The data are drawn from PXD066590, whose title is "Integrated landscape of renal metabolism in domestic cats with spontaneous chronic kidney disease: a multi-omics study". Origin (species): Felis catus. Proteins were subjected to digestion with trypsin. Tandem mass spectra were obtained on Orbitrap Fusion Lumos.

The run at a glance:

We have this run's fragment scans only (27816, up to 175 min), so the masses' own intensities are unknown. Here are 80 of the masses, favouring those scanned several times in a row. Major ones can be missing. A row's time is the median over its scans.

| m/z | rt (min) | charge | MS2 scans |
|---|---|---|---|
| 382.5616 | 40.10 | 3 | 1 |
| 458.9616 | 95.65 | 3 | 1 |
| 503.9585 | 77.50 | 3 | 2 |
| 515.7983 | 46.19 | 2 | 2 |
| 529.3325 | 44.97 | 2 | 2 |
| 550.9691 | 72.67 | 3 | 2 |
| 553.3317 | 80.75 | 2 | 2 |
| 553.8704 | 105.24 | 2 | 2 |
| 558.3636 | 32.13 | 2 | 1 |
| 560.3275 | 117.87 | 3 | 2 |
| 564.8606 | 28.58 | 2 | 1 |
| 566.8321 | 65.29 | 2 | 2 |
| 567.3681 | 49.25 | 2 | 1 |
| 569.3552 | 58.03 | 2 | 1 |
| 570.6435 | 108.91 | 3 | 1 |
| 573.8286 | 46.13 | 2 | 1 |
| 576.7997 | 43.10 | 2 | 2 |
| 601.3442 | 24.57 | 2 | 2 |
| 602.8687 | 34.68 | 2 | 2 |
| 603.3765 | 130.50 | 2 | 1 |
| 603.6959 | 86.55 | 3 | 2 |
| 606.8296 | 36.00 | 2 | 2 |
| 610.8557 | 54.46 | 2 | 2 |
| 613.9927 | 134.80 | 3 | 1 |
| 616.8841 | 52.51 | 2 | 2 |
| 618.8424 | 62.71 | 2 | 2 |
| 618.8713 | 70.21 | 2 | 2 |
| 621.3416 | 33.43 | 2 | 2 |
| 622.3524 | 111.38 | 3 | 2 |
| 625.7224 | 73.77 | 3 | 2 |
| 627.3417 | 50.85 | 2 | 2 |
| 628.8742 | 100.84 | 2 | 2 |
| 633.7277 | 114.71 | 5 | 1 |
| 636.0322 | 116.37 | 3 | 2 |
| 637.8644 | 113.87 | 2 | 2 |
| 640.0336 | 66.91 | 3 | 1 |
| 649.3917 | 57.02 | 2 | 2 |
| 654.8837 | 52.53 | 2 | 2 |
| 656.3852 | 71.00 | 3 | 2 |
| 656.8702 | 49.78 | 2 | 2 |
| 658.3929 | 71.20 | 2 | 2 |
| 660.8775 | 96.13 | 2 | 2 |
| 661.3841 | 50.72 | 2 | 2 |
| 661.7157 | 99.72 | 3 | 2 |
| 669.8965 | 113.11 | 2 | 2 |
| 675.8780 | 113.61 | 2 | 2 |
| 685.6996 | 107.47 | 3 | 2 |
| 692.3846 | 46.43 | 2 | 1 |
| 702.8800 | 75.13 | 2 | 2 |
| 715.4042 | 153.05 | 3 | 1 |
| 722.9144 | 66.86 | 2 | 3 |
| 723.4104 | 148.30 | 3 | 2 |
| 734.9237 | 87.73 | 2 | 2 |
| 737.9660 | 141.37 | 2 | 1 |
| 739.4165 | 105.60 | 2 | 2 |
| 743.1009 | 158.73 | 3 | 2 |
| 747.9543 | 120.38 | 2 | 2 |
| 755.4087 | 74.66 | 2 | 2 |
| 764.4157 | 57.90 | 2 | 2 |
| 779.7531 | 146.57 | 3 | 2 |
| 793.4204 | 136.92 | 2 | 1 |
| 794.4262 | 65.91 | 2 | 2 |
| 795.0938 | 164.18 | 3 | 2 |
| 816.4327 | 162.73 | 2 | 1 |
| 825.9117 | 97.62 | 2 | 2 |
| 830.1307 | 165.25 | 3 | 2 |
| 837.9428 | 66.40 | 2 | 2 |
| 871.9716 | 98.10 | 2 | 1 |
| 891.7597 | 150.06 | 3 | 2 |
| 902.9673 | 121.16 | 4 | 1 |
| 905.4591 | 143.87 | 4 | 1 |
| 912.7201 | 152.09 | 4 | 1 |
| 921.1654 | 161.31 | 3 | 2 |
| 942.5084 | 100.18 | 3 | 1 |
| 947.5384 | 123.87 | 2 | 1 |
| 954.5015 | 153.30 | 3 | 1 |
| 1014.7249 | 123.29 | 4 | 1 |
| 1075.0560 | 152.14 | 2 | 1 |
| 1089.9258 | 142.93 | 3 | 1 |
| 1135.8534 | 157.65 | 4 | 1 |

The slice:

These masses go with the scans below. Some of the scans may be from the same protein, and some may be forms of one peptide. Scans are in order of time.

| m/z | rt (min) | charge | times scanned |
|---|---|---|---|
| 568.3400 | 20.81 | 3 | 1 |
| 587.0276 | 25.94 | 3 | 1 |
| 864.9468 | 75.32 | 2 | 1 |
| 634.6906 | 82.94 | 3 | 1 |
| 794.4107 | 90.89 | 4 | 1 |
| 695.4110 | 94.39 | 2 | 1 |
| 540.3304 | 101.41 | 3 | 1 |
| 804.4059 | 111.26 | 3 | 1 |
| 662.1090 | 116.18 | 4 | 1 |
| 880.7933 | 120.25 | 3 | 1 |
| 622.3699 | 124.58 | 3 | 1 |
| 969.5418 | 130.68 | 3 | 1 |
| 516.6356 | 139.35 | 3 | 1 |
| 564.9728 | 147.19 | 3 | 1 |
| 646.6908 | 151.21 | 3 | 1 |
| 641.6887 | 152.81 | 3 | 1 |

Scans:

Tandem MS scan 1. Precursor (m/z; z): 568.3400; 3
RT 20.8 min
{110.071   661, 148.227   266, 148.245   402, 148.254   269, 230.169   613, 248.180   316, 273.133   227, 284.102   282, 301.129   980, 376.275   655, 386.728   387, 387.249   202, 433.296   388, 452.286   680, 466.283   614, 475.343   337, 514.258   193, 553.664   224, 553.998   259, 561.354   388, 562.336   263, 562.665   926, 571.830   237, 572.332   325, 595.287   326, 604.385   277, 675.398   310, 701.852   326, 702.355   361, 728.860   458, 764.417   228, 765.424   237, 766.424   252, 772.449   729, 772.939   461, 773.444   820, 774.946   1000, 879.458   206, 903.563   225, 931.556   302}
Peak annotations:
376.28 → y1
433.30 → y2
561.35 → y3
675.40 → y4
772.45 → y5
386.73 → y5(2+)
387.25 → b3(2+)
931.56 → b5
466.28 → b5(2+)
571.83 → b7(2+)
903.56 → a5
562.34 → precursor-H2O(3+)
562.67 → precursor-NH3(3+)
230.17 → whole tag
572.33 → b7(2+) isotope
Peptide call: [+229.1629]-K[+229.1629]GEGTPNQGK[+229.1629]
Certainty: 90%
Not ruled out: [+229.1629]-K[+229.1629]TDGAPNQGK[+229.1629] (confidence 10%)
Another sequence also explains some of the peaks.
From: Ribosome receptor lysine/proline rich domain-containing protein (RRBP1, A0ABI7VW46)

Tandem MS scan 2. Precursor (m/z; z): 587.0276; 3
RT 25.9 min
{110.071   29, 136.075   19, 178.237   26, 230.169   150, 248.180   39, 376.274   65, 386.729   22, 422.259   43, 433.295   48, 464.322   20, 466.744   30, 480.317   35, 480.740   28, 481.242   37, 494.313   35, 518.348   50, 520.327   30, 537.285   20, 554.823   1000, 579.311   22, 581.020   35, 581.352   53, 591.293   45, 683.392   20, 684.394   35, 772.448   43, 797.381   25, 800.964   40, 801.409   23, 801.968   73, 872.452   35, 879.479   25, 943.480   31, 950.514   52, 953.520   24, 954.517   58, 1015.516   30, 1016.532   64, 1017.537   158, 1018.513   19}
Peak annotations:
376.27 → y1
433.30 → y2
772.45 → y5
386.73 → y5(2+)
494.31 → b5(2+)
683.39 → b9-H2O(2+)
581.02 → precursor-H2O(3+)
581.35 → precursor-NH3(3+)
230.17 → whole tag
Peptide call: [+229.1629]-K[+229.1629]LEGTPNQGK[+229.1629]
Certainty: 90%
From: Ribosome receptor lysine/proline rich domain-containing protein (RRBP1, A0ABI7VW46)

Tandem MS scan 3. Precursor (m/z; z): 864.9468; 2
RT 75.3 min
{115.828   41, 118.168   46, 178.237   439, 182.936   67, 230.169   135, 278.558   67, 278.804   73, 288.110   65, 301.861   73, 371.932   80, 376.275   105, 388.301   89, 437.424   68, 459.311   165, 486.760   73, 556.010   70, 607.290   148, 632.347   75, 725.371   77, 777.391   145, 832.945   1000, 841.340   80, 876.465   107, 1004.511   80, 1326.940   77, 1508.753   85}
Peak annotations:
376.28 → y1
725.37 → y4
607.29 → b3
777.39 → b5
876.47 → b6
1004.51 → b7
459.31 → y2-CH4SO
832.95 → precursor-CH4SO(2+)
230.17 → whole tag
Peptide call: [+229.1629]-FDDAVVQSDM[+15.9949]K[+229.1629]
Certainty: 99%
From: Heat shock protein family A (Hsp70) member 8 (HSPA8, A0ABI7YYV4)

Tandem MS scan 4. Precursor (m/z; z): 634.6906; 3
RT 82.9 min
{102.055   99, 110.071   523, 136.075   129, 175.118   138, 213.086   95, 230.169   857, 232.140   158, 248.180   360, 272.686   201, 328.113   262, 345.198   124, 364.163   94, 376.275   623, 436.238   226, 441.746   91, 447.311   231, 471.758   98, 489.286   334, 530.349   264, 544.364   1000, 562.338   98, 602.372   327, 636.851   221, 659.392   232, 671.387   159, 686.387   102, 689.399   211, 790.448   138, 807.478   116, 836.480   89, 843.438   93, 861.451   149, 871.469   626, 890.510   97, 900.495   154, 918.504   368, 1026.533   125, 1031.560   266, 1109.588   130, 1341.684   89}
Peak annotations:
376.28 → y1
447.31 → y2
544.36 → y3
272.69 → y3(2+)
659.39 → y4
871.47 → y6
436.24 → y6(2+)
489.29 → b3
602.37 → b4
689.40 → b5
790.45 → b6
918.50 → b7
671.39 → b5-H2O
900.50 → b7-H2O
890.51 → a7
213.09 → int. PD
328.11 → int. PDD
230.17 → whole tag
Peptide call: [+229.1629]-ATSISTQLPDDPAK[+229.1629]
Certainty: 99%
From: Dynactin subunit 4 (DCTN4, A0ABI7YEC5)

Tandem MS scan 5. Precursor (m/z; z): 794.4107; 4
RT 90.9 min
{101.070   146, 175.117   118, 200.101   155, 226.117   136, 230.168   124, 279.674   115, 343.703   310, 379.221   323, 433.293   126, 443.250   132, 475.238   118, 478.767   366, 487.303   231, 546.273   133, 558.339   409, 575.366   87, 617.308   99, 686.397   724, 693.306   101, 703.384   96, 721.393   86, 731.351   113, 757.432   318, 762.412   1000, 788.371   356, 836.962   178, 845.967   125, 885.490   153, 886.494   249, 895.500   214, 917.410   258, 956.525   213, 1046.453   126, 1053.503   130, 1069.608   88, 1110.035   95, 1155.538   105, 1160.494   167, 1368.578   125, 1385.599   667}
Peak annotations:
175.12 → y1
475.24 → y3
546.27 → y4
617.31 → y5
731.35 → y6
788.37 → y7
917.41 → y8
1046.45 → y9
1160.49 → y10
1385.60 → y12
693.31 → y12(2+)
1053.50 → y19(2+)
1110.04 → y20(2+)
487.30 → b3
558.34 → b4
686.40 → b5
757.43 → b6
885.49 → b7
956.53 → b8
1069.61 → b9
845.97 → b15(2+)
895.50 → b16(2+)
1368.58 → y12-NH3
836.96 → b15-H2O(2+)
886.49 → b16-H2O(2+)
200.10 → int. AQ
226.12 → int. PQ
101.07 → immonium Q
230.17 → whole tag
Peptide call: [+229.1629]-LSGAQAQALGLVNHTVPQNEEGNAAYHR
Certainty: 99%
From: Enoyl-CoA hydratase domain containing 2 (ECHDC2, A0ABI7ZC36)

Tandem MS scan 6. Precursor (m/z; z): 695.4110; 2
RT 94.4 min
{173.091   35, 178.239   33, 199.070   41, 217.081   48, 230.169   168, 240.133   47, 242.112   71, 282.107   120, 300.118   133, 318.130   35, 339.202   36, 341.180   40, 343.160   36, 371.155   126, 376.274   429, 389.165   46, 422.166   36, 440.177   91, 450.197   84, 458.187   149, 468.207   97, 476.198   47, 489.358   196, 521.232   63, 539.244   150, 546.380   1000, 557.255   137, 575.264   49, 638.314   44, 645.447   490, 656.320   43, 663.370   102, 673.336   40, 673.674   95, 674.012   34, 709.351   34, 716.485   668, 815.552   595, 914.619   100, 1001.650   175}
Peak annotations:
376.27 → y1
489.36 → y2
546.38 → y3
645.45 → y4
716.49 → y5
815.55 → y6
914.62 → y7
1001.65 → y8
217.08 → b2
318.13 → b3
389.17 → b4
476.20 → b5
575.26 → b6
199.07 → b2-H2O
300.12 → b3-H2O
371.16 → b4-H2O
458.19 → b5-H2O
557.26 → b6-H2O
656.32 → b7-H2O
173.09 → int. TA
230.17 → whole tag
Peptide call: DTTASVVAVGLK[+229.1629]
Certainty: 99%
From: enoyl-CoA hydratase (HADHA, A0ABI7XMS2)

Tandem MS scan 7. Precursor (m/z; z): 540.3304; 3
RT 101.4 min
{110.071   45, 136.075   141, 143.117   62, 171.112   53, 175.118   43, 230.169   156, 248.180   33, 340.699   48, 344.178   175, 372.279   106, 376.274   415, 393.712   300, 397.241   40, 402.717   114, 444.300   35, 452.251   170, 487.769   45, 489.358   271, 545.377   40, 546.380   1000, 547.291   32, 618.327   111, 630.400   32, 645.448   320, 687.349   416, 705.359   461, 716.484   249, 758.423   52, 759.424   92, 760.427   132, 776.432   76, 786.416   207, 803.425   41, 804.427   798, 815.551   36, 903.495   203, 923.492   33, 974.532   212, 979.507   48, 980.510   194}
Compared with scan 6, the neutral mass is about 229.16 Da heavier. The peaks in common include scan 6's y1, y2, y3, y4, y5 and y6. Shifted by that mass: that scan's b3 to 547.29, b4 to 618.33, b5 to 705.36, b6 to 804.43.
Peak annotations:
376.27 → y1
489.36 → y2
546.38 → y3
645.45 → y4
716.48 → y5
815.55 → y6
547.29 → b3
618.33 → b4
705.36 → b5
804.43 → b6
903.50 → b7
974.53 → b8
687.35 → b5-H2O
786.42 → b6-H2O
776.43 → a6
143.12 → int. VA-CO
171.11 → int. VA
230.17 → whole tag
Peptide call: [+229.1629]-DTTASVVAVGLK[+229.1629]
Certainty: 99%
From: enoyl-CoA hydratase (HADHA, A0ABI7XMS2)

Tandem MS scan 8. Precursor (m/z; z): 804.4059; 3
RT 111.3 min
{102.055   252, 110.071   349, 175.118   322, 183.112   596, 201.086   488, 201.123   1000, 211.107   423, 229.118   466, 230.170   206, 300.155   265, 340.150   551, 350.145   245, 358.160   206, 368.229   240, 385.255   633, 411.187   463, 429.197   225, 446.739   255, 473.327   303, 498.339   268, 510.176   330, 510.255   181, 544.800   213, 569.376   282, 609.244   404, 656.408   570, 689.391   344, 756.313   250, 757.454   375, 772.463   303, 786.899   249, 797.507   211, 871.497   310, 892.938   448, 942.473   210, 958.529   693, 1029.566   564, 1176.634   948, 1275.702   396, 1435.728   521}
Peak annotations:
175.12 → y1
385.26 → y3
498.34 → y4
569.38 → y5
656.41 → y6
757.45 → y7
871.50 → y8
958.53 → y9
1029.57 → y10
1176.63 → y11
1275.70 → y12
1435.73 → y13
786.90 → y14(2+)
892.94 → y16(2+)
942.47 → y17(2+)
229.12 → b2
358.16 → b3
429.20 → b4
368.23 → y3-NH3
211.11 → b2-H2O
340.15 → b3-H2O
411.19 → b4-H2O
510.26 → b5-H2O
102.06 → a1
201.12 → a2
201.09 → int. EA
300.16 → int. VEA
350.15 → int. PDH
510.18 → int. PDHC[+57.0215]
609.24 → int. PDHC[+57.0215]V
756.31 → int. PDHC[+57.0215]VF
110.07 → immonium H
Peptide call: EVEAVVPDHC[+57.0215]VFASNTSALPIR
Certainty: 99%
From: enoyl-CoA hydratase (HADHA, A0ABI7XMS2)

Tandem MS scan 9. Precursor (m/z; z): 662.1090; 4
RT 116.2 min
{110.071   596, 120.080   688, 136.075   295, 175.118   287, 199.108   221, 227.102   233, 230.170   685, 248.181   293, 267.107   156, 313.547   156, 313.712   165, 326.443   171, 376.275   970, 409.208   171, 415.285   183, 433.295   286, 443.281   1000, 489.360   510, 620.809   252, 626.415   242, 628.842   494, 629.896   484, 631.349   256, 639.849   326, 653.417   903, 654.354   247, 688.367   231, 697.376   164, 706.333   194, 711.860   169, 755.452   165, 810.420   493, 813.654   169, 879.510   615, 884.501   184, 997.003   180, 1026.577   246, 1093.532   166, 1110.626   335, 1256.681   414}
Peak annotations:
376.28 → y1
489.36 → y2
626.42 → y3
313.71 → y3(2+)
884.50 → y5
1256.68 → y8
628.84 → y8(2+)
697.38 → y9(2+)
810.42 → y11(2+)
997.00 → y14(2+)
443.28 → b2
653.42 → b4
879.51 → b6
1026.58 → b7
688.37 → y9-H2O(2+)
415.29 → a2
199.11 → int. PE-CO
227.10 → int. PE
267.11 → int. EH
110.07 → immonium H
120.08 → immonium F
230.17 → whole tag
Peptide call: [+229.1629]-NVPLPEFPEHPFQEEHLK[+229.1629]
Certainty: 99%
From: Insulin degrading enzyme (IDE, A0ABI7XGX2)

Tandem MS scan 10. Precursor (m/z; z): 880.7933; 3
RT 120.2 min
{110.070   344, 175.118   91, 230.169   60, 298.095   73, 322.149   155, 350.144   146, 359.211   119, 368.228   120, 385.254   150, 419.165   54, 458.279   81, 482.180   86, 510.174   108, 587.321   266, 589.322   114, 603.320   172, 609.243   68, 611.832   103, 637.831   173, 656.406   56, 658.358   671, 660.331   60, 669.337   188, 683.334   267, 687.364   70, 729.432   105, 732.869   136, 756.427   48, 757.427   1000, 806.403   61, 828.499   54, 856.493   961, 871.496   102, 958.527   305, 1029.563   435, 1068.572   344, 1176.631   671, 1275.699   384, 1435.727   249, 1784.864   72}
Compared with scan 8, this peptide measures about 229.16 Da heavier. Recurring here: that scan's y3, y6, y8, y9, y10, y11, y12 and y13. Shifted by that mass: scan 8's b2 to 458.28, b3 to 587.32, b4 to 658.36.
Peak annotations:
175.12 → y1
385.25 → y3
656.41 → y6
871.50 → y8
958.53 → y9
1029.56 → y10
1176.63 → y11
1275.70 → y12
1435.73 → y13
1784.86 → y16
359.21 → b1
458.28 → b2
587.32 → b3
658.36 → b4
757.43 → b5
856.49 → b6
1068.57 → b8
603.32 → b9(2+)
683.33 → b10(2+)
732.87 → b11(2+)
806.40 → b12(2+)
368.23 → y3-NH3
729.43 → a5
828.50 → a6
298.10 → int. HC[+57.0215]
350.14 → int. PDH
510.17 → int. PDHC[+57.0215]
609.24 → int. PDHC[+57.0215]V
110.07 → immonium H
230.17 → whole tag
Peptide call: [+229.1629]-EVEAVVPDHC[+57.0215]VFASNTSALPIR
Certainty: 99%
From: enoyl-CoA hydratase (HADHA, A0ABI7XMS2)

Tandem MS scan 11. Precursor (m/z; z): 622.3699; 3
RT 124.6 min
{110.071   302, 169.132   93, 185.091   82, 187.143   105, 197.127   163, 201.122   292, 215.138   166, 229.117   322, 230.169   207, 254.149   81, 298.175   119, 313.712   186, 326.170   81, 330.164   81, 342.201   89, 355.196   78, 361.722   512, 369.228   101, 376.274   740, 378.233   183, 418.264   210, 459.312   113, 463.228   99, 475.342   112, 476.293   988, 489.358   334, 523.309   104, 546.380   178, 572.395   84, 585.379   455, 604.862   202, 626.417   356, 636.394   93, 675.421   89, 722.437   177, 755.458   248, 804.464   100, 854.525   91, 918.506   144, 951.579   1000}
Peak annotations:
376.27 → y1
489.36 → y2
626.42 → y3
313.71 → y3(2+)
755.46 → y4
378.23 → y4(2+)
854.53 → y5
951.58 → y6
476.29 → y6(2+)
604.86 → y9(2+)
229.12 → b2
342.20 → b3
369.23 → y4-H2O(2+)
201.12 → a2
169.13 → int. VP-CO
187.14 → int. IT-CO
197.13 → int. VP
215.14 → int. IT
254.15 → int. GVP
326.17 → int. PVE
330.16 → int. DIT
355.20 → int. TGVP
463.23 → int. PVEH
110.07 → immonium H
230.17 → whole tag
Peptide call: LDITTLTGVPVEHIK[+229.1629]
Certainty: 99%
From: NADH dehydrogenase [ubiquinone] iron-sulfur protein 4, mitochondrial (NDUFS4, A0ABI7XQT1)

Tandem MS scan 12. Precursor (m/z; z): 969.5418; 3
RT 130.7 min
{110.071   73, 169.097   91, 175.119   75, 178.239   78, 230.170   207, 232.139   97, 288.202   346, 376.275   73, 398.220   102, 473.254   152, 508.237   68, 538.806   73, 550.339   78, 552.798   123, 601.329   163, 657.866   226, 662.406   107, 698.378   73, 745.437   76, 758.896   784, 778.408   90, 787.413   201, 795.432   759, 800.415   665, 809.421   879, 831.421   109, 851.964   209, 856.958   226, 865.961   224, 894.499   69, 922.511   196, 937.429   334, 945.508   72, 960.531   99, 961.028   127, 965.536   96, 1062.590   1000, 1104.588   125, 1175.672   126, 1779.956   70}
Peak annotations: no ion series assigned
Peptide call: no confident match

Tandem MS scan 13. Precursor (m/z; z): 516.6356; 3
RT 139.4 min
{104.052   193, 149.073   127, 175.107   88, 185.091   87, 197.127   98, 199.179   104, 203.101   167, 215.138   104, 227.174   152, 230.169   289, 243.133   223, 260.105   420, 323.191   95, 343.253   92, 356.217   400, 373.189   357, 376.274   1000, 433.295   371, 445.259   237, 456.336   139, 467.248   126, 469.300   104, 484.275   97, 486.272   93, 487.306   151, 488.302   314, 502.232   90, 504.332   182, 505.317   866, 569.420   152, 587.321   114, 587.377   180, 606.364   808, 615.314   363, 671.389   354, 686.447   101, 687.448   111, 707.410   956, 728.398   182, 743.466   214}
Peak annotations:
376.27 → y1
505.32 → y2
606.36 → y3
707.41 → y4
260.11 → b2
373.19 → b3
486.27 → b4
615.31 → b5
728.40 → b6
487.31 → y2-H2O
587.32 → a5
175.11 → int. TT-CO
185.09 → int. TT-H2O
197.13 → int. IT-H2O
199.18 → int. LL-CO
203.10 → int. TT
215.14 → int. IT
227.17 → int. LL
243.13 → int. LE
356.22 → int. LLE
469.30 → int. LLEI
484.28 → int. QLLE
104.05 → immonium M
230.17 → whole tag
Peptide call: MQLLEIITTEK[+229.1629]
Certainty: 99%
From: enoyl-CoA hydratase (HADHA, A0ABI7XMS2)

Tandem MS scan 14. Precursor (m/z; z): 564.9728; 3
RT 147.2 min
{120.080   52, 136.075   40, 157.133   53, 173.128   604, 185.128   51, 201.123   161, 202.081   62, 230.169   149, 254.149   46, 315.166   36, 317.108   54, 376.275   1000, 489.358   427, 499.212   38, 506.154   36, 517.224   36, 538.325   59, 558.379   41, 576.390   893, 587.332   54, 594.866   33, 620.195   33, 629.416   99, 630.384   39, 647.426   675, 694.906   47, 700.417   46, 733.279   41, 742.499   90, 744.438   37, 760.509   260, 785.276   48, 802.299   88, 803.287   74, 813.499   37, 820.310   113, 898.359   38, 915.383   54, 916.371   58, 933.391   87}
Peak annotations:
376.28 → y1
489.36 → y2
576.39 → y3
647.43 → y4
760.51 → y5
201.12 → b2
315.17 → b3
517.22 → b5
820.31 → b8
933.39 → b9
558.38 → y3-H2O
629.42 → y4-H2O
742.50 → y5-H2O
499.21 → b5-H2O
802.30 → b8-H2O
803.29 → b8-NH3
915.38 → b9-H2O
916.37 → b9-NH3
173.13 → a2
157.13 → int. LA-CO
185.13 → int. LA
202.08 → int. NS
317.11 → int. NSD
230.17 → whole tag
Peptide call: SLNSDMDGILASLK[+229.1629]
Certainty: 99%
From: enoyl-CoA hydratase (HADHA, A0ABI7XMS2)

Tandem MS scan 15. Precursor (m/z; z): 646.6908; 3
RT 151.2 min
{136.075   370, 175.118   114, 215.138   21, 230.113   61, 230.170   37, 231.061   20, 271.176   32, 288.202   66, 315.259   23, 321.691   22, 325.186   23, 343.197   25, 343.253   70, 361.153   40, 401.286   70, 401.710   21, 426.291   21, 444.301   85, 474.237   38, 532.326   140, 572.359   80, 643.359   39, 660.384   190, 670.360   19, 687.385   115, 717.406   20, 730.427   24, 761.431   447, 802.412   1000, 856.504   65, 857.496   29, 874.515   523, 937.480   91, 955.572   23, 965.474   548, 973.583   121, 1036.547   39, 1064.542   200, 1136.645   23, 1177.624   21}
Peak annotations:
175.12 → y1
288.20 → y2
401.29 → y3
532.33 → y4
660.38 → y5
761.43 → y6
874.52 → y7
973.58 → y8
1136.65 → y9
343.25 → b1
444.30 → b2
572.36 → b3
687.39 → b4
802.41 → b5
965.47 → b6
1064.54 → b7
1177.62 → b8
271.18 → y2-NH3
643.36 → y5-NH3
856.50 → y7-H2O
857.50 → y7-NH3
955.57 → y8-H2O
426.29 → b2-H2O
670.36 → b4-NH3
315.26 → a1
937.48 → a6
1036.55 → a7
215.14 → int. LT
230.11 → int. TQ
231.06 → int. DD
325.19 → int. LTQ-H2O
343.20 → int. LTQ
361.15 → int. TQM
474.24 → int. LTQM
136.08 → immonium Y
230.17 → whole tag
Peptide call: [+229.1629]-LTQDDYVLTQMILR
Certainty: 99%
From: BD-FAE-like domain-containing protein (AFMID, A0ABI7ZWC9)

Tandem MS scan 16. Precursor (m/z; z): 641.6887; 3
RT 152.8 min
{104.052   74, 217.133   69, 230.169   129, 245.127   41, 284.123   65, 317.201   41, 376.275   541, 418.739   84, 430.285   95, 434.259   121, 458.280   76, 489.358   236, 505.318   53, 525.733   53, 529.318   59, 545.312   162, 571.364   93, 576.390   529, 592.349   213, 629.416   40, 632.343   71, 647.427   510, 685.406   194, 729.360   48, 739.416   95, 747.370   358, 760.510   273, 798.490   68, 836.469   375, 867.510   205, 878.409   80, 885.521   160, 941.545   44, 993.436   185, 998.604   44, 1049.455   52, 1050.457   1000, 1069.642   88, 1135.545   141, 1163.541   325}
Against scan 14, the neutral mass is about 230.15 Da heavier. Shared peaks include scan 14's y1, y2, y3, y4 and y5. Shifted by that mass: that scan's b3 to 545.31, b5 to 747.37, b8 to 1050.46, b9 to 1163.54.
Peak annotations:
376.28 → y1
489.36 → y2
576.39 → y3
647.43 → y4
760.51 → y5
317.20 → b1
430.29 → b2
545.31 → b3
632.34 → b4
747.37 → b5
878.41 → b6
993.44 → b7
1050.46 → b8
1163.54 → b9
629.42 → y4-H2O
729.36 → b5-H2O
1135.55 → a9
104.05 → immonium M
230.17 → whole tag
Peptide call: [+229.1629]-SLN[+0.9840]SDMDGILASLK[+229.1629]
Certainty: 99%
From: enoyl-CoA hydratase (HADHA, A0ABI7XMS2)

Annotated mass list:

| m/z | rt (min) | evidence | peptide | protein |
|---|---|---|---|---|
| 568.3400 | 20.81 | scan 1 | [+229.1629]-K[+229.1629]GEGTPNQGK[+229.1629] | RRBP1 |
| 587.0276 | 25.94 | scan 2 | [+229.1629]-K[+229.1629]LEGTPNQGK[+229.1629] | RRBP1 |
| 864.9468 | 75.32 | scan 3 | [+229.1629]-FDDAVVQSDM[+15.9949]K[+229.1629] | HSPA8 |
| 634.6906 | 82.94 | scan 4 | [+229.1629]-ATSISTQLPDDPAK[+229.1629] | DCTN4 |
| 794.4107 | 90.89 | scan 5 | [+229.1629]-LSGAQAQALGLVNHTVPQNEEGNAAYHR | ECHDC2 |
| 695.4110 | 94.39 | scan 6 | DTTASVVAVGLK[+229.1629] | HADHA |
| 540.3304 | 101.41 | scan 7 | [+229.1629]-DTTASVVAVGLK[+229.1629] | HADHA |
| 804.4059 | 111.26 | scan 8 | EVEAVVPDHC[+57.0215]VFASNTSALPIR | HADHA |
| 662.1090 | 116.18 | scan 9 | [+229.1629]-NVPLPEFPEHPFQEEHLK[+229.1629] | IDE |
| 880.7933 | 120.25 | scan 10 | [+229.1629]-EVEAVVPDHC[+57.0215]VFASNTSALPIR | HADHA |
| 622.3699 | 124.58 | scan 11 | LDITTLTGVPVEHIK[+229.1629] | NDUFS4 |
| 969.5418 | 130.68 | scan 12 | unknown | - |
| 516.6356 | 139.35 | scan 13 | MQLLEIITTEK[+229.1629] | HADHA |
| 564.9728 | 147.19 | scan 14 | SLNSDMDGILASLK[+229.1629] | HADHA |
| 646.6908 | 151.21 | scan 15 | [+229.1629]-LTQDDYVLTQMILR | AFMID |
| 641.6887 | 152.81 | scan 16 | [+229.1629]-SLN[+0.9840]SDMDGILASLK[+229.1629] | HADHA |

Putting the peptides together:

- Scans 1 and 2: 2 peptides of Ribosome receptor lysine/proline rich domain-containing protein (RRBP1, A0ABI7VW46). These scans cover residues 397-406 and 497-506 of its 1474 residues.
- Scans 6, 7, 8, 10, 13, 14 and 16: 4 peptides of enoyl-CoA hydratase (HADHA, A0ABI7XMS2). These scans cover residues 461-482, 506-516, 520-531 and 647-660 of its 791 residues.